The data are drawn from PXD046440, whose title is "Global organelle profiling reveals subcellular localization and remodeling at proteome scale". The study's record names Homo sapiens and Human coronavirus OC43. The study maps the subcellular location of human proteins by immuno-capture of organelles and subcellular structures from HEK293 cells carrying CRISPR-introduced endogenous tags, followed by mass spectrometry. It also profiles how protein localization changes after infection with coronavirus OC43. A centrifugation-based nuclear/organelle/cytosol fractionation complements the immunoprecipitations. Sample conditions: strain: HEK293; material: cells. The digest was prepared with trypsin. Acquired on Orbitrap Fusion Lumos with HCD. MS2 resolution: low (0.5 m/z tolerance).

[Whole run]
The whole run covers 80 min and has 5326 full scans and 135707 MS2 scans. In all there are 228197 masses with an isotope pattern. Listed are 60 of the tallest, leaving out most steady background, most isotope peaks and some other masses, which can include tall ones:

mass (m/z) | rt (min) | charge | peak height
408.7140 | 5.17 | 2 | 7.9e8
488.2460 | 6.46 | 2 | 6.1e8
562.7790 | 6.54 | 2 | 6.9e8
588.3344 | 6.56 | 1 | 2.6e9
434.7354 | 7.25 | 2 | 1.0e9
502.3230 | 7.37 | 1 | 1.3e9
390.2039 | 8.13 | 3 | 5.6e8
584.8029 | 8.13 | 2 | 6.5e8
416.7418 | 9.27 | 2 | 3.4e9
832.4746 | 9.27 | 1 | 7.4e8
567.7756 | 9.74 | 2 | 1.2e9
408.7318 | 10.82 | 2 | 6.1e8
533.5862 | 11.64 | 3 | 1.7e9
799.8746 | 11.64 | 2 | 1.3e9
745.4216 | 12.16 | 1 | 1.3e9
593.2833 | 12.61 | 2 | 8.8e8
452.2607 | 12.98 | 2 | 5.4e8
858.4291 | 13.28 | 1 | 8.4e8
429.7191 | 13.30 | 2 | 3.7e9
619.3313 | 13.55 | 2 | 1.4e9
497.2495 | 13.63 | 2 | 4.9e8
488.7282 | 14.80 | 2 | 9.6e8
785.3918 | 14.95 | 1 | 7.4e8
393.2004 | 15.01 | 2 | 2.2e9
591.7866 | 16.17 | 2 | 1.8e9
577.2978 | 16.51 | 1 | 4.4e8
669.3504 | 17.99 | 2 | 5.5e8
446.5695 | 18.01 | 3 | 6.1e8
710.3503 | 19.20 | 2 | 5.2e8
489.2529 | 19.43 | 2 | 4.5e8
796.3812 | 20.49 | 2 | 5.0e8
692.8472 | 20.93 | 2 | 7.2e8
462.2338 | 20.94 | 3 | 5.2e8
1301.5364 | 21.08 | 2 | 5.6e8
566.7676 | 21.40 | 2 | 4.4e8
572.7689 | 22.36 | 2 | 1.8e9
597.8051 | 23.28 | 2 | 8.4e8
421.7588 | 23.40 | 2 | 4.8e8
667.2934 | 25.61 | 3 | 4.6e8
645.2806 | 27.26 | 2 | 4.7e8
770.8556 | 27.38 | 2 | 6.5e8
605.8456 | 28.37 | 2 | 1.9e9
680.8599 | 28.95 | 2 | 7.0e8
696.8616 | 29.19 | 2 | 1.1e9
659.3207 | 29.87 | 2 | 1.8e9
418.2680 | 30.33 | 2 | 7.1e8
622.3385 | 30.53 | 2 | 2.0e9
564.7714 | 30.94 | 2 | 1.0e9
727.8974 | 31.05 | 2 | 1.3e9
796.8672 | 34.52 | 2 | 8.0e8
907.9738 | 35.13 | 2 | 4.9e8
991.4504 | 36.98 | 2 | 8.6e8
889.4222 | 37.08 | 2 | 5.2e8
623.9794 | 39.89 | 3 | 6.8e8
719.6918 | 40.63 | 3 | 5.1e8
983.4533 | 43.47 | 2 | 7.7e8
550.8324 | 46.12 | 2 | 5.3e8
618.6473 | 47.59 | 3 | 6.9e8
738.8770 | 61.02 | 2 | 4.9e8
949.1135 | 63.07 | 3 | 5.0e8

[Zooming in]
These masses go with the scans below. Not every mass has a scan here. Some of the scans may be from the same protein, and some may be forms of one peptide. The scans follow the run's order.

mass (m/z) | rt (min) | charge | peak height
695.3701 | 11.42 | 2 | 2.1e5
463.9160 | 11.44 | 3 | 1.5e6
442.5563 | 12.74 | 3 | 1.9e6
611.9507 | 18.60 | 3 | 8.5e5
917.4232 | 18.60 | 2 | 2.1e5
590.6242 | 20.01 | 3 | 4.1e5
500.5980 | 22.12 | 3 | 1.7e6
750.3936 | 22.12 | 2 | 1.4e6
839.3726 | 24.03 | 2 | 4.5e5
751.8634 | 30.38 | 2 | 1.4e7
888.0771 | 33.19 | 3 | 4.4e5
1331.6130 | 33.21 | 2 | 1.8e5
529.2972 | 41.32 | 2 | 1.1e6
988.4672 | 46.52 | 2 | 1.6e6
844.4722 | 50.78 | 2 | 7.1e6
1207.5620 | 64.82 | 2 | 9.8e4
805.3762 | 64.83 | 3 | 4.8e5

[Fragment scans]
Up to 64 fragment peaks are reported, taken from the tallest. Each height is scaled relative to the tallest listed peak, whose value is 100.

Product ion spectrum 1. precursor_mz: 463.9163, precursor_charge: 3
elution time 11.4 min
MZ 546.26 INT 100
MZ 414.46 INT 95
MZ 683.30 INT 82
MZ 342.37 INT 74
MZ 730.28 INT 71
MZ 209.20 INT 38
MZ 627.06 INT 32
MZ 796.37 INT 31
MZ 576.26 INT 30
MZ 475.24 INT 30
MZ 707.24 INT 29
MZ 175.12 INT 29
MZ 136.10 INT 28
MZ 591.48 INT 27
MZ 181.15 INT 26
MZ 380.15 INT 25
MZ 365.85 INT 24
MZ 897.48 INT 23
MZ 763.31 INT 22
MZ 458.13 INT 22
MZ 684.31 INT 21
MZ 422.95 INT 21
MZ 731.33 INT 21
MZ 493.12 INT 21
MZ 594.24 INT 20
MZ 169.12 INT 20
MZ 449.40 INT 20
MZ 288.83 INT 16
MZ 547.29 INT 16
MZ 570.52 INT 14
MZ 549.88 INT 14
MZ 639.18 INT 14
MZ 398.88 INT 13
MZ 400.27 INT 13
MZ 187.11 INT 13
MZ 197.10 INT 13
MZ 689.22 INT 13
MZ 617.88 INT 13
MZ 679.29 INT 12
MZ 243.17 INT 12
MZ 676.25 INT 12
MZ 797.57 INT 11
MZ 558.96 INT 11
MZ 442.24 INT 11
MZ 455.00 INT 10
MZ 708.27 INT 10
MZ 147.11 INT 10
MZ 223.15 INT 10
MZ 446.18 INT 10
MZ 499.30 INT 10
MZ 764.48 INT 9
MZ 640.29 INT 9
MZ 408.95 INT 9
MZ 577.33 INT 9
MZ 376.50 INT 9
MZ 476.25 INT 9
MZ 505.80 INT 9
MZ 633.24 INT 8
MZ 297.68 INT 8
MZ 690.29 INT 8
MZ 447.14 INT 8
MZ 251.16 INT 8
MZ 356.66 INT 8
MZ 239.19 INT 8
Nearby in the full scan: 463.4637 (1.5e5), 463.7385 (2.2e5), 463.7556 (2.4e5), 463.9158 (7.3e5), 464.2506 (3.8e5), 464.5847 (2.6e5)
Top candidate: HAGNLTLHANSVR 99%
Source protein: Cerebellar degeneration-related protein 2-like (CDR2L, Q86X02)
Matched peaks:
- y1, 175.12
- y4, 475.24
- y5, 546.26
- y6, 683.30
- y6^2+, 342.37
- y7, 796.37
- y7^2+, 398.88
- y8, 897.48
- y9^2+, 505.80
- y11^2+, 591.48
- y12^2+, 627.06
- b2, 209.20
- b4, 380.15
- b5, 493.12
- b6, 594.24
- b6^2+, 297.68
- b8^2+, 422.95
- b11^2+, 558.96
- b6-18, 576.26
- b11-18^2+, 549.88
- a2 or y3^2+, 181.15
- y8^2+ or b9-18^2+, 449.40
- y4 isotope, 476.25
- y5 isotope, 547.29
- b6-18 isotope, 577.33
- y6 isotope, 684.31

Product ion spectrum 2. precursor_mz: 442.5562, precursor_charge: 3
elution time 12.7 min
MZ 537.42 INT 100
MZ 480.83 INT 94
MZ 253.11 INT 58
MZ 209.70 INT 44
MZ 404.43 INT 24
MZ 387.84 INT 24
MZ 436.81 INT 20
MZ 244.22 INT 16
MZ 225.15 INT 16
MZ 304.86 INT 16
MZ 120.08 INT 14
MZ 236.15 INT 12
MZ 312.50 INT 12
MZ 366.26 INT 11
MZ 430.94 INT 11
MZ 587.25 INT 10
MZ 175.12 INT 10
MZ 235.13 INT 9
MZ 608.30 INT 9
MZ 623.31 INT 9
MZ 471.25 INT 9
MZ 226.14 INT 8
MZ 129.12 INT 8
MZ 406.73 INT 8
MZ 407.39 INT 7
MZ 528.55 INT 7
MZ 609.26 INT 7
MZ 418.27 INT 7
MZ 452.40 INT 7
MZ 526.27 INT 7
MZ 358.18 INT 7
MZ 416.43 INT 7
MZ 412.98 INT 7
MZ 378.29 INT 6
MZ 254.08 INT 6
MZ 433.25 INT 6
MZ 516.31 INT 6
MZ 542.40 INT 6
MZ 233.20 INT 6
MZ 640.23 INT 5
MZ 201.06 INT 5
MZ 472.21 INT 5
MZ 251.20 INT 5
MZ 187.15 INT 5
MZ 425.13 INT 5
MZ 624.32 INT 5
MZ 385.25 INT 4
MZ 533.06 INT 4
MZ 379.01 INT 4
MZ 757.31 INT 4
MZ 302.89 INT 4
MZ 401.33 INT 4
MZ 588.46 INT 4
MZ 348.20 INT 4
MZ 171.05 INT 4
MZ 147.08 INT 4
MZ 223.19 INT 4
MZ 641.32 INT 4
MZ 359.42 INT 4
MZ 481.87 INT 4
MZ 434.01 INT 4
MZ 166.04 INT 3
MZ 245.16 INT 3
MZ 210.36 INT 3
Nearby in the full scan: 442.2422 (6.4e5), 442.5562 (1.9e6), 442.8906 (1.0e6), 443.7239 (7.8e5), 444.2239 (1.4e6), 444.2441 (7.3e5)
Top candidate: DHLGEGLADSRR 99%
Source protein: Kinesin-like protein KIF7 (KIF7, Q2M1P5)
Matched peaks:
- y1, 175.12
- y3, 418.27
- y3^2+, 209.70
- y7^2+, 387.84
- y8^2+, 452.40
- y9^2+, 480.83
- y10^2+, 537.42
- y11^3+, 404.43
- b2, 253.11
- b3, 366.26
- y5-17, 587.25
- b2-18, 235.13
- b3-18, 348.20
- a2, 225.15
- parent-18^3+, 436.81

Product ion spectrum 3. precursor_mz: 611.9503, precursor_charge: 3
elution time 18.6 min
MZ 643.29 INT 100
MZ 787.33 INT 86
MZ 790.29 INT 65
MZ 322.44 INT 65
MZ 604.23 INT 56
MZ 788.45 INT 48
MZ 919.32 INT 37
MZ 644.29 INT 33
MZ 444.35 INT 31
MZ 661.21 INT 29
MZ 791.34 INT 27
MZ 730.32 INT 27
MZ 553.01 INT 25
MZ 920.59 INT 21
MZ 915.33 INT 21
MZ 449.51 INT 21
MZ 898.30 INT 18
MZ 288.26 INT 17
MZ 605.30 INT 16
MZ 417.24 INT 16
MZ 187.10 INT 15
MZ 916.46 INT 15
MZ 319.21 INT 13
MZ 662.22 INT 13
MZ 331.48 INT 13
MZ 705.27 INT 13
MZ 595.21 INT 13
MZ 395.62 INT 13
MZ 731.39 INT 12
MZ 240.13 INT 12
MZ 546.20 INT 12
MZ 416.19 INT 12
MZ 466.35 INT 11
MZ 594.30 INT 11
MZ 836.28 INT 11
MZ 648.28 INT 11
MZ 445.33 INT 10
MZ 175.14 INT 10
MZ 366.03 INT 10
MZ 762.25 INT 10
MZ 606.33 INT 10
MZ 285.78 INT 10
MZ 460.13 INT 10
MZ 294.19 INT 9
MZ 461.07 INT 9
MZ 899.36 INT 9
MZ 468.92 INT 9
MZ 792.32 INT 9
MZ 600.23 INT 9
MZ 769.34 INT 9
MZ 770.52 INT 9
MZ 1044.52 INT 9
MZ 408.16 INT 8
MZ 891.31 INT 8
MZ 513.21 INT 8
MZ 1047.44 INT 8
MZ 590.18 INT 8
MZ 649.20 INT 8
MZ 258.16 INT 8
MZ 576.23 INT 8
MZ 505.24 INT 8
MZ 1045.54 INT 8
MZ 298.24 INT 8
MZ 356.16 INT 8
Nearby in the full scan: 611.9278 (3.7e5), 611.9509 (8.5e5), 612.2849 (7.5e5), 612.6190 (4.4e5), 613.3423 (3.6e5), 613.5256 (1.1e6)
Top candidate: RSSLC[Carbamidomethyl]GEEQGSPEELR 99%
Source protein: Kinesin-like protein KIF7 (KIF7, Q2M1P5)
Matched peaks:
- y1, 175.14
- y2, 288.26
- y3, 417.24
- y4, 546.20
- y5, 643.29
- y6, 730.32
- y7, 787.33
- y8, 915.33
- y9, 1044.52
- b4, 444.35
- b5, 604.23
- b6, 661.21
- b7, 790.29
- b7^2+, 395.62
- b8, 919.32
- b8^2+, 460.13
- b9, 1047.44
- b10^2+, 553.01
- y7-18, 769.34
- a4, 416.19
- a5, 576.23
- a7, 762.25
- b4 isotope, 445.33
- b5 isotope, 605.30
- y5 isotope, 644.29
- b6 isotope, 662.22
- y6 isotope, 731.39
- y7 isotope, 788.45
- b7 isotope, 791.34
- y8 isotope, 916.46

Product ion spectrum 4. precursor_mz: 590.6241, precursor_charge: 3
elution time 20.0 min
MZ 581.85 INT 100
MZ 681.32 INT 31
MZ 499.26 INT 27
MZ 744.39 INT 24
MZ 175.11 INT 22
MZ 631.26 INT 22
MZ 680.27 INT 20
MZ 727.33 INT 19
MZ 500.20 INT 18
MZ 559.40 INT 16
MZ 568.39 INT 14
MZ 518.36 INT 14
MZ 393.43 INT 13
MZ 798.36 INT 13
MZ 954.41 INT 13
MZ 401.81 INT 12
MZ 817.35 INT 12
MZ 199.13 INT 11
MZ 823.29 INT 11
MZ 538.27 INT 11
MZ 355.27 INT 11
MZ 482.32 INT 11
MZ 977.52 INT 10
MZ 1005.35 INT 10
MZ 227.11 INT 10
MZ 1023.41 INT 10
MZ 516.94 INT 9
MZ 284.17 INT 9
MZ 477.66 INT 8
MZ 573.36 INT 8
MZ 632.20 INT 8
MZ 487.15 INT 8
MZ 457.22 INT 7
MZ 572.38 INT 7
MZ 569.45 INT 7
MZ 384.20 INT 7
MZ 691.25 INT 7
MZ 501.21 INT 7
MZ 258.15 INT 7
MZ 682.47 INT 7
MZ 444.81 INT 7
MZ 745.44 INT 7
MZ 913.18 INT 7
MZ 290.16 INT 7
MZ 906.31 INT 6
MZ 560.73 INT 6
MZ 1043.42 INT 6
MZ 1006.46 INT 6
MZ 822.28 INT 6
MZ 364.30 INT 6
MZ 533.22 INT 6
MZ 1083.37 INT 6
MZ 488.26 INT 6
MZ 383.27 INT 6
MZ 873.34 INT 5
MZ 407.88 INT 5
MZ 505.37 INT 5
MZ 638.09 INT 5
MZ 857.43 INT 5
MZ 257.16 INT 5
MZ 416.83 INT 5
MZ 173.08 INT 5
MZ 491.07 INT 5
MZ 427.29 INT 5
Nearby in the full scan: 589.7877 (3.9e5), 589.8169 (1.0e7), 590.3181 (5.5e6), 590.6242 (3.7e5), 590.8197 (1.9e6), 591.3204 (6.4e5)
Top candidate: EHEQNM[Oxidation]QLLLQQSR 99%
Source protein: Kinesin-like protein KIF7 (KIF7, Q2M1P5)
Matched peaks:
- y1, 175.11
- y4, 518.36
- y5, 631.26
- y6, 744.39
- y7, 857.43
- b5, 638.09
- b6^2+, 393.43
- b7, 913.18
- b7^2+, 457.22
- b13^2+, 798.36
- y6-17, 727.33
- y5 isotope, 632.20
- y6 isotope, 745.44

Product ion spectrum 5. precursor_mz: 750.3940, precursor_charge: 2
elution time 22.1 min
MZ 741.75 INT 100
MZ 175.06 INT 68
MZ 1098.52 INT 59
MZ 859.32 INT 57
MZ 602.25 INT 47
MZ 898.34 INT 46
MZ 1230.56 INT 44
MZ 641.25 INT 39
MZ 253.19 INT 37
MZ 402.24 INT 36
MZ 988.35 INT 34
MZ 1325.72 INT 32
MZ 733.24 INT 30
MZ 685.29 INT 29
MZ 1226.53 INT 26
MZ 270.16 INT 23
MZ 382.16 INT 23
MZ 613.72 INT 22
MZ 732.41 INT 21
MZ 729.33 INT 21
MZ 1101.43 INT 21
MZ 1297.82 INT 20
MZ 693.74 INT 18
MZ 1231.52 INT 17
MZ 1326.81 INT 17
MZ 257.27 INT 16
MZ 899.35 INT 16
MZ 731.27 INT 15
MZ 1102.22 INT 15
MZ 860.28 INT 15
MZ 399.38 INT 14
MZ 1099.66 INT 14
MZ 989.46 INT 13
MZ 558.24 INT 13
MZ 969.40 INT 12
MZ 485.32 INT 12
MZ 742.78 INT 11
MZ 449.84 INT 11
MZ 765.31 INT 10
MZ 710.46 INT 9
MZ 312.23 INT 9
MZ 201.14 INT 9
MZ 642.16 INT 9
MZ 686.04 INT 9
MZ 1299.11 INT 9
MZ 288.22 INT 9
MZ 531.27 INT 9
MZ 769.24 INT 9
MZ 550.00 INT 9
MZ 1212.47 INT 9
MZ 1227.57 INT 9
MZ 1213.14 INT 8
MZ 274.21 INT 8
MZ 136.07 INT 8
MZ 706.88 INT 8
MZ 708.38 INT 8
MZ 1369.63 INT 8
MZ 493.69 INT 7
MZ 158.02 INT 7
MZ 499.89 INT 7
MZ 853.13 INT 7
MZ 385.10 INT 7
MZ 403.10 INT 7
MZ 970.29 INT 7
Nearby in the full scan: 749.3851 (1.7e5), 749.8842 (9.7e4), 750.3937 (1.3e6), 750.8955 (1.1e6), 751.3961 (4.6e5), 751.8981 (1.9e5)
Top candidate: IRELEQEAEQVR 99%
Source protein: Kinesin-like protein KIF7 (KIF7, Q2M1P5)
Matched peaks:
- y1, 175.06
- y2, 274.21
- y3, 402.24
- y4, 531.27
- y5, 602.25
- y6, 731.27
- y7, 859.32
- y8, 988.35
- y9, 1101.43
- y10, 1230.56
- y11^2+, 693.74
- b2, 270.16
- b5, 641.25
- b6, 769.24
- b7, 898.34
- b7^2+, 449.84
- b8, 969.40
- b8^2+, 485.32
- b9, 1098.52
- b10, 1226.53
- b10^2+, 613.72
- b11, 1325.72
- y1-17, 158.02
- y10-18, 1212.47
- y11-17, 1369.63
- b2-17, 253.19
- b3-17, 382.16
- parent-18^2+, 741.75
- y3 isotope, 403.10
- b5 isotope, 642.16
- y7 isotope, 860.28
- b7 isotope, 899.35
- b8 isotope, 970.29
- y8 isotope, 989.46
- b9 isotope, 1099.66
- b10 isotope, 1227.57
- y10 isotope, 1231.52
- b11 isotope, 1326.81

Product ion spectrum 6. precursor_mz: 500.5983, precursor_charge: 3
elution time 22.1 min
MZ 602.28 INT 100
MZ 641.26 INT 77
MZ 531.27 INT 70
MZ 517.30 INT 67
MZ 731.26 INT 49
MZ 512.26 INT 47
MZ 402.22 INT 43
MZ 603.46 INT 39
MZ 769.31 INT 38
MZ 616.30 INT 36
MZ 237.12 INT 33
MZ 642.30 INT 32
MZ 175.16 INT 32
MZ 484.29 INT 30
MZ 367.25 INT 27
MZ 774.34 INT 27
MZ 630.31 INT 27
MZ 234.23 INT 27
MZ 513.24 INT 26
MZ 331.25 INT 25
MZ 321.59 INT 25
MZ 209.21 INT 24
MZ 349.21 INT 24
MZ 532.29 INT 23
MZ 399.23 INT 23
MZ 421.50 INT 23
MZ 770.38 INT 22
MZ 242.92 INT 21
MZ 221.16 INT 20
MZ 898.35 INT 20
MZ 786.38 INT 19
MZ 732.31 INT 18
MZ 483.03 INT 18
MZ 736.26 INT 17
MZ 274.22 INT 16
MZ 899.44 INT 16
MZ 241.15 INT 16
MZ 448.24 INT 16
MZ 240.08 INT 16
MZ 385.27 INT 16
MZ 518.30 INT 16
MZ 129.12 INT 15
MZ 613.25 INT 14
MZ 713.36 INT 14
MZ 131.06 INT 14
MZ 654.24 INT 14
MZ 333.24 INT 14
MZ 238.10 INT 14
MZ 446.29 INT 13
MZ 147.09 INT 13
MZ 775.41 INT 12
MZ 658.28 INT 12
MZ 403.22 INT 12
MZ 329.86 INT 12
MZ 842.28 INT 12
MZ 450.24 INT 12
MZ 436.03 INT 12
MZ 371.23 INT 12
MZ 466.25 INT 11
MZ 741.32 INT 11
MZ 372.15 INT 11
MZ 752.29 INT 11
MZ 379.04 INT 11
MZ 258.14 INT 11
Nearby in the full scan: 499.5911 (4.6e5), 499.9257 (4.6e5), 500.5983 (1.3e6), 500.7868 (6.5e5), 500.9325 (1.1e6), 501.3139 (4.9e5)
The same neutral mass as scan 5, in a different charge state and at about the same time. The peaks in common include scan 5's b6, b7, y1, y2, y3, y4, y5 and y6.
Top candidate: IRELEQEAEQVR 99%
Source protein: Kinesin-like protein KIF7 (KIF7, Q2M1P5)
Matched peaks:
- y1, 175.16
- y2, 274.22
- y3, 402.22
- y4, 531.27
- y5, 602.28
- y6, 731.26
- b3, 399.23
- b4, 512.26
- b5, 641.26
- b6, 769.31
- b7, 898.35
- a3, 371.23
- a4, 484.29
- b6^2+ or y3-17, 385.27
- y3 isotope, 403.22
- y4 isotope, 532.29
- y5 isotope, 603.46
- b5 isotope, 642.30
- y6 isotope, 732.31
- b6 isotope, 770.38

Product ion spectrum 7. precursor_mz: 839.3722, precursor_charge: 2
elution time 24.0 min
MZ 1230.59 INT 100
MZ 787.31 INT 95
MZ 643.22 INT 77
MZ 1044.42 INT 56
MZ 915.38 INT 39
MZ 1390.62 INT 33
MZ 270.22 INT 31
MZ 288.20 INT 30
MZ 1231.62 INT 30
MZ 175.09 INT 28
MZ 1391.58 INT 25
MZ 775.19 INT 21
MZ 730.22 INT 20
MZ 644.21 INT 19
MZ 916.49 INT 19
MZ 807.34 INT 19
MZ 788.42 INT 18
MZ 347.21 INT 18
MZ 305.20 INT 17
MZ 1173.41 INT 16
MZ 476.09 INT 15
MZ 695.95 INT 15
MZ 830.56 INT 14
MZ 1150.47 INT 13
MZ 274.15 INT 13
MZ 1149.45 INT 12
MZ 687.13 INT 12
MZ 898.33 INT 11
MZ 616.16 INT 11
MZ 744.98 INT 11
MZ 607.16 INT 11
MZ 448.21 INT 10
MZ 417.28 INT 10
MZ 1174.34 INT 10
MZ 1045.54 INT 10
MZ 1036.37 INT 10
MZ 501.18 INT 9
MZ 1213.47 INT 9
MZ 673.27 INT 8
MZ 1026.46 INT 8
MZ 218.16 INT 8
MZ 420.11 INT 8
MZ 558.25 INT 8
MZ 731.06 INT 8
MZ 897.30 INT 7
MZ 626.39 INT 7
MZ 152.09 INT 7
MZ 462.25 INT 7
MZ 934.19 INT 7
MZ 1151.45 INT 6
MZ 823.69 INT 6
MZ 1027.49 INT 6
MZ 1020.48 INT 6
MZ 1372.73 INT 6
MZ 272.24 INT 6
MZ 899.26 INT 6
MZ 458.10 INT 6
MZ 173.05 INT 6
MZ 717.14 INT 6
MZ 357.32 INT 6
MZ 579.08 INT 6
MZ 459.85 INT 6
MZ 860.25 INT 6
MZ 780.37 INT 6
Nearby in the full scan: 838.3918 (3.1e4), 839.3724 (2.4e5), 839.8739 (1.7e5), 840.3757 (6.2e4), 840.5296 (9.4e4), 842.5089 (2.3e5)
Against scan 3, this peptide measures about 156.10 Da lighter. Recurring here: scan 3's y3, y5, y6, y7, y8 and y9. Moved by the same mass: scan 3's b5 to 448.21 (b4 here).
Top candidate: SSLC[Carbamidomethyl]GEEQGSPEELR 99%
Source protein: Kinesin-like protein KIF7 (KIF7, Q2M1P5)
Matched peaks:
- y3, 417.28
- y5, 643.22
- y6, 730.22
- y7, 787.31
- y8, 915.38
- y8^2+, 458.10
- y9, 1044.42
- y10, 1173.41
- y11, 1230.59
- y12, 1390.62
- y12^2+, 695.95
- b4, 448.21
- y5-17, 626.39
- y8-18, 897.30
- y8-17, 898.33
- y9-18, 1026.46
- y11-17, 1213.47
- b6-18, 616.16
- a4, 420.11
- b2 or y1, 175.09
- y2-18 or b3-18, 270.22
- y2 or b3, 288.20
- parent-18^2+, 830.56
- y5 isotope, 644.21
- y6 isotope, 731.06
- y7 isotope, 788.42
- y8-17 isotope, 899.26
- y8 isotope, 916.49
- y9 isotope, 1045.54
- y10 isotope, 1174.34
- y11 isotope, 1231.62
- y12 isotope, 1391.58

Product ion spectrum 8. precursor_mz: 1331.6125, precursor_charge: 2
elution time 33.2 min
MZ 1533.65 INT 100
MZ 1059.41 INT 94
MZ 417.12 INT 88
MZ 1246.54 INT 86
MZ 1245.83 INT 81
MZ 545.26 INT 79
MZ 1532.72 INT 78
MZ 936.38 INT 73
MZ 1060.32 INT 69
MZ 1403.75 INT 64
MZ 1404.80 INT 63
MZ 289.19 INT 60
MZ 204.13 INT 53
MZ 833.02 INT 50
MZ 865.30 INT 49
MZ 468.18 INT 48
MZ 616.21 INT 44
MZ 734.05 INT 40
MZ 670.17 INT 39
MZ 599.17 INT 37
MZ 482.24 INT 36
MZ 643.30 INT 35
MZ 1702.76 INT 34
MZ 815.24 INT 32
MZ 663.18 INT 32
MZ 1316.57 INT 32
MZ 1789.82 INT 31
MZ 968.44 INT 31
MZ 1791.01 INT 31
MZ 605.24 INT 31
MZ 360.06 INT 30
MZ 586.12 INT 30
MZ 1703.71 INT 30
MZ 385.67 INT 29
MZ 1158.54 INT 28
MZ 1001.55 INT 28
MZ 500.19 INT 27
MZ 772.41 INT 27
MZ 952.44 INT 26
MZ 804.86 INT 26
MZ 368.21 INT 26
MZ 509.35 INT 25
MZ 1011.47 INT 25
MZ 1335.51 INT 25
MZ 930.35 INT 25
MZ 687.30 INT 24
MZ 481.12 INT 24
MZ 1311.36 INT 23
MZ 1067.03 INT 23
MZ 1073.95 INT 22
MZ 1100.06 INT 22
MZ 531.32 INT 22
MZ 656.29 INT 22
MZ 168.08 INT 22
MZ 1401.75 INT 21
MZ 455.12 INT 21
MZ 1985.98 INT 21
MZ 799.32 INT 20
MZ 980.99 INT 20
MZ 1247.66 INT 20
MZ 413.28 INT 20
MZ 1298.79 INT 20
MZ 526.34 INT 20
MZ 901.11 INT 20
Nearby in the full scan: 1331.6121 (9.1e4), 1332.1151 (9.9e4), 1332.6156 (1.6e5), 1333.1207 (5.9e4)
Top candidate: SALSSASGPDSGIESASVEDQAAQGAGGR 99%
Source protein: Kinesin-like protein KIF7 (KIF7, Q2M1P5)
Matched peaks:
- y3, 289.19
- y4, 360.06
- y5, 417.12
- y6, 545.26
- y7, 616.21
- y8, 687.30
- y9, 815.24
- y10, 930.35
- y11, 1059.41
- y12, 1158.54
- y13, 1245.83
- y14, 1316.57
- y15, 1403.75
- y16, 1532.72
- y18, 1702.76
- y19, 1789.82
- y21^2+, 1001.55
- y23^2+, 1073.95
- y24-18^2+, 1100.06
- b7-18, 586.12
- b8-18, 643.30
- y11 isotope, 1060.32
- y15 isotope, 1404.80
- y18 isotope, 1703.71
- y19 isotope, 1791.01

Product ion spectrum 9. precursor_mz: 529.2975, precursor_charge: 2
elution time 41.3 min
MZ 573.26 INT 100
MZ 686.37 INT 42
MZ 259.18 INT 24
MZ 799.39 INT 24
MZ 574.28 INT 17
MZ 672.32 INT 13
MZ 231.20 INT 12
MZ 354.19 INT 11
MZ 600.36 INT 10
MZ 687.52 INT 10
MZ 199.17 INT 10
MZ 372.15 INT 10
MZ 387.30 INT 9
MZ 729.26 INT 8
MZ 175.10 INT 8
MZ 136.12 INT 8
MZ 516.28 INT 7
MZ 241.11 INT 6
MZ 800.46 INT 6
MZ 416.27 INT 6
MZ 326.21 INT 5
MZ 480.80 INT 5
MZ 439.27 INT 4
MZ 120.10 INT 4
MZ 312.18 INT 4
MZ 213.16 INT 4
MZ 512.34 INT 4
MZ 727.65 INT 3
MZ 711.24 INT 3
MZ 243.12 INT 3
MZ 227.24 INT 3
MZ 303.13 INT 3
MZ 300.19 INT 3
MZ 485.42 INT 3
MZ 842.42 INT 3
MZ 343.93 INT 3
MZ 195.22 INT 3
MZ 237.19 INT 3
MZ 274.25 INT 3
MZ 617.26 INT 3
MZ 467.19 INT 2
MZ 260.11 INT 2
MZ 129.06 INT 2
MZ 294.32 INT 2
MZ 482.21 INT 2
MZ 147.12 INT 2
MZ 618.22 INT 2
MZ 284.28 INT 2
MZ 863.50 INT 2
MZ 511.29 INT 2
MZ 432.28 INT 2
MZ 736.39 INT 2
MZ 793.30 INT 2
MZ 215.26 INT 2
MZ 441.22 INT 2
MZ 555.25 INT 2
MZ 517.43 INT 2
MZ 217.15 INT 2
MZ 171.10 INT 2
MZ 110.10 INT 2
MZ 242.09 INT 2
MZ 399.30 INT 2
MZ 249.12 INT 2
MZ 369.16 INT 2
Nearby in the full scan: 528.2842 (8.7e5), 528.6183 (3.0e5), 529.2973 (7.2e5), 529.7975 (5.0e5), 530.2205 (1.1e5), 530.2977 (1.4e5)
Top candidate: EELIGELVR 99%
Source protein: Kinesin-like protein KIF7 (KIF7, Q2M1P5)
Matched peaks:
- y1, 175.10
- y2, 274.25
- y3, 387.30
- y4, 516.28
- y5, 573.26
- y6, 686.37
- y7, 799.39
- b2, 259.18
- b3, 372.15
- b2-18, 241.11
- b3-18, 354.19
- b4-18, 467.19
- a2, 231.20
- y4 isotope, 517.43
- y5 isotope, 574.28
- y6 isotope, 687.52
- y7 isotope, 800.46

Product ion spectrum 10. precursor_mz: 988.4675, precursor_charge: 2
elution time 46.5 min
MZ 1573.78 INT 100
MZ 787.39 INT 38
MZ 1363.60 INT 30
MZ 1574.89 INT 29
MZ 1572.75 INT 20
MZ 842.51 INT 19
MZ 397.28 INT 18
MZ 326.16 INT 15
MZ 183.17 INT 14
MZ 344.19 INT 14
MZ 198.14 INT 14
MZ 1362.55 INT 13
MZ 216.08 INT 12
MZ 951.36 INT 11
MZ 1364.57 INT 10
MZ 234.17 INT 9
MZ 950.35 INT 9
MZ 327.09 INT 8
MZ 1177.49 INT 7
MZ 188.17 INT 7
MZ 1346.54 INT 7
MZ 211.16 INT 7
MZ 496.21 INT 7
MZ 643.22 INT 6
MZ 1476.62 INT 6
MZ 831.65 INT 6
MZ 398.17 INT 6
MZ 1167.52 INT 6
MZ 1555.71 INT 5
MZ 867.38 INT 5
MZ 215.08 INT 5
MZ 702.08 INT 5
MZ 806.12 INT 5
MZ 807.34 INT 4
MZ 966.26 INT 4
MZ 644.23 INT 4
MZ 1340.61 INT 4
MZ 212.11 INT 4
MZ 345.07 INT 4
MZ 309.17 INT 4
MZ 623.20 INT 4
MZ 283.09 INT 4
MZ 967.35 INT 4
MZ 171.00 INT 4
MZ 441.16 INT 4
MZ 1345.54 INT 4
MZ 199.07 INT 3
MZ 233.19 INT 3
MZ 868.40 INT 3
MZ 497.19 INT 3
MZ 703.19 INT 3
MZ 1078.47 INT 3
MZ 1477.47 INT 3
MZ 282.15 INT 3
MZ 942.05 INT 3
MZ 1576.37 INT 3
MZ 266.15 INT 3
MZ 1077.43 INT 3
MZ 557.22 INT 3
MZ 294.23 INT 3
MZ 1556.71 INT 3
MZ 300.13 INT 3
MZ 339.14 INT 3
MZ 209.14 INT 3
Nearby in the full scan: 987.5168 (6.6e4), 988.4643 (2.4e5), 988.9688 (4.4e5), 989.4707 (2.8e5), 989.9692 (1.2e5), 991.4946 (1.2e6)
Top candidate: none found

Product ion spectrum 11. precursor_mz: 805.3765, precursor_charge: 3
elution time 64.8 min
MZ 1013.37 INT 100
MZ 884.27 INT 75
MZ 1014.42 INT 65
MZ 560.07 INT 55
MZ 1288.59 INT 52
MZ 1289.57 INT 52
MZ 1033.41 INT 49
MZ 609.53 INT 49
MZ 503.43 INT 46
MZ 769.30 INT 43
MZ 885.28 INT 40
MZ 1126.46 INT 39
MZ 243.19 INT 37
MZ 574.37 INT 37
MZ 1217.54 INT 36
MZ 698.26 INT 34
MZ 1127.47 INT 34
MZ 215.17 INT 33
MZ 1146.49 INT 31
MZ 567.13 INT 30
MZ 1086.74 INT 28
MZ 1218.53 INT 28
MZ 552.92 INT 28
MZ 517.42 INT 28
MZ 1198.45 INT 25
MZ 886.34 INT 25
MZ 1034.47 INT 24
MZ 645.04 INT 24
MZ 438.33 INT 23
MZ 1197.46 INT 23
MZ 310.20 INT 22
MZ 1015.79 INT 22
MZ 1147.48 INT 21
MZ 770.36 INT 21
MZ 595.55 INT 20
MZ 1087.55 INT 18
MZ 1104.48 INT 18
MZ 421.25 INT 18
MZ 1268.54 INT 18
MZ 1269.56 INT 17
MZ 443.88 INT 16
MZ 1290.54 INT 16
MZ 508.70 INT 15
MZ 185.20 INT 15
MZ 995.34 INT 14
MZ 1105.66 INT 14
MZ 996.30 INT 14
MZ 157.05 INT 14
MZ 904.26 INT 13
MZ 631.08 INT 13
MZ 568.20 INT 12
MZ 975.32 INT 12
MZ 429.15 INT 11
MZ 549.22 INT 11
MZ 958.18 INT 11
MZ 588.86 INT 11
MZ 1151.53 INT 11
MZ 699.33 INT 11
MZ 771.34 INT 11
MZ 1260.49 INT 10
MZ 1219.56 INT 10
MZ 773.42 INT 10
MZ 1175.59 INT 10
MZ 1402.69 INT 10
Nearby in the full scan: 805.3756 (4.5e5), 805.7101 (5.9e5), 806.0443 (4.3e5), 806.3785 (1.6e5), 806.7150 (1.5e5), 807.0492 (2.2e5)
Top candidate: LEEENRDFLAALEDAMEQYK 99%
Source protein: Kinesin-like protein KIF7 (KIF7, Q2M1P5)
Matched peaks:
- y2, 310.20
- y3, 438.33
- y4, 567.13
- y5, 698.26
- y6, 769.30
- y7, 884.27
- y8, 1013.37
- y9, 1126.46
- y10, 1197.46
- y11, 1268.54
- y18^2+, 1086.74
- b2, 243.19
- b7^2+, 443.88
- b8, 1033.41
- b8^2+, 517.42
- b9, 1146.49
- b10, 1217.54
- b10^2+, 609.53
- b11, 1288.59
- b11^2+, 645.04
- y3-17, 421.25
- y4-18, 549.22
- y8-18, 995.34
- a2, 215.17
- y4 isotope, 568.20
- y5 isotope, 699.33
- y6 isotope, 770.36
- y7 isotope, 885.28
- y8 isotope, 1014.42
- b8 isotope, 1034.47
- y9 isotope, 1127.47
- b9 isotope, 1147.48
- b10 isotope, 1218.53
- y11 isotope, 1269.56
- b11 isotope, 1289.57

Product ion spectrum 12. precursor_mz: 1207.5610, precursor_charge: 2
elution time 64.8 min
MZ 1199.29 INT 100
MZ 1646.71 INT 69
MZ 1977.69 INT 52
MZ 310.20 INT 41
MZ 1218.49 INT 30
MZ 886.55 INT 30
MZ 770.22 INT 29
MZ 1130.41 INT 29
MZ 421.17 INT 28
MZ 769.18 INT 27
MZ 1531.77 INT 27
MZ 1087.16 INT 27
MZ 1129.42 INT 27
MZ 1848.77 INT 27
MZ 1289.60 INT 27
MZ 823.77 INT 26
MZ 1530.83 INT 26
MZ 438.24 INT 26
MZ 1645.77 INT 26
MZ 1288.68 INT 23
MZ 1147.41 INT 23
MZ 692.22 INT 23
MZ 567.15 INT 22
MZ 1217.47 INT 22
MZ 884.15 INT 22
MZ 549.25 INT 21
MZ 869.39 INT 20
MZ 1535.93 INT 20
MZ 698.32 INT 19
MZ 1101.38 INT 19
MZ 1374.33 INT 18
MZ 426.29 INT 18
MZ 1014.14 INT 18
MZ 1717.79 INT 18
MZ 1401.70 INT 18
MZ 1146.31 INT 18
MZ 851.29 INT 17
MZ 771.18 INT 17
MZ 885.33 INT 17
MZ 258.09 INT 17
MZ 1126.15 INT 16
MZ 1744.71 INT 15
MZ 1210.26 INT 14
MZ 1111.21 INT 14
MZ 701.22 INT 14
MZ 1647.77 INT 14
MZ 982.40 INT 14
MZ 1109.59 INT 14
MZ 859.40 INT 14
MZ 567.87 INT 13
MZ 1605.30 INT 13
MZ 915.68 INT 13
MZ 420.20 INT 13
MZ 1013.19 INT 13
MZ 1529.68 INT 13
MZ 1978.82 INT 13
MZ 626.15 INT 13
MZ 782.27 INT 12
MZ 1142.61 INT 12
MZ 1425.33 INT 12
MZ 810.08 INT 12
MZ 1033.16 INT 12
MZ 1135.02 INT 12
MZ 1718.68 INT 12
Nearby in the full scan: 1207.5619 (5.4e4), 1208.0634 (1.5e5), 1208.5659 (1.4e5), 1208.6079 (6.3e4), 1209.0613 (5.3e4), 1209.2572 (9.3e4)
Same neutral mass as scan 11, in a different charge state and at about the same time. Shared peaks include that scan's b10, b11, y2, y3, y4, y5, y6 and y7.
Top candidate: LEEENRDFLAALEDAMEQYK 99%
Source protein: Kinesin-like protein KIF7 (KIF7, Q2M1P5)
Matched peaks:
- y2, 310.20
- y3, 438.24
- y4, 567.15
- y5, 698.32
- y6, 769.18
- y7, 884.15
- b7, 886.55
- b9, 1146.31
- b10, 1217.47
- b11, 1288.68
- b12, 1401.70
- b13, 1530.83
- b14, 1645.77
- y3-18, 420.20
- y3-17, 421.17
- y4-18, 549.25
- b7-17, 869.39
- b9-17, 1129.42
- y8 or y17-18^2+, 1013.19
- b13 isotope, 1531.77

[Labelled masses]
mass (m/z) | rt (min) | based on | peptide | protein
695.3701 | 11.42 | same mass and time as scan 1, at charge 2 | HAGNLTLHANSVR | CDR2L
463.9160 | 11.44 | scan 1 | HAGNLTLHANSVR | CDR2L
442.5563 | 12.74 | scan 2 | DHLGEGLADSRR | KIF7
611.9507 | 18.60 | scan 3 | RSSLC[Carbamidomethyl]GEEQGSPEELR | KIF7
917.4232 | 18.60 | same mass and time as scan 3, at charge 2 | RSSLC[Carbamidomethyl]GEEQGSPEELR | KIF7
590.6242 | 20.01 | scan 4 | EHEQNM[Oxidation]QLLLQQSR | KIF7
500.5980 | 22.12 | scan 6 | IRELEQEAEQVR | KIF7
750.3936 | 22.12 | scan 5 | IRELEQEAEQVR | KIF7
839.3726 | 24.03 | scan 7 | SSLC[Carbamidomethyl]GEEQGSPEELR | KIF7
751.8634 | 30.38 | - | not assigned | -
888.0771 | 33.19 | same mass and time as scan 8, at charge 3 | SALSSASGPDSGIESASVEDQAAQGAGGR | KIF7
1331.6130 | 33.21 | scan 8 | SALSSASGPDSGIESASVEDQAAQGAGGR | KIF7
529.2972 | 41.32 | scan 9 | EELIGELVR | KIF7
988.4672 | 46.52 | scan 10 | not assigned | -
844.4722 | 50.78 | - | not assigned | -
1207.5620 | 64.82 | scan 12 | LEEENRDFLAALEDAMEQYK | KIF7
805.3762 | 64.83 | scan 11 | LEEENRDFLAALEDAMEQYK | KIF7

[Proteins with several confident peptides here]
- Scans 2, 3, 4, 5, 6, 7, 8, 9, 11 and 12: 8 peptides of Kinesin-like protein KIF7 (KIF7, Q2M1P5). These scans cover residues 452-480, 499-518, 721-729, 745-756, 1159-1184 and 1279-1294 of its 1343 residues.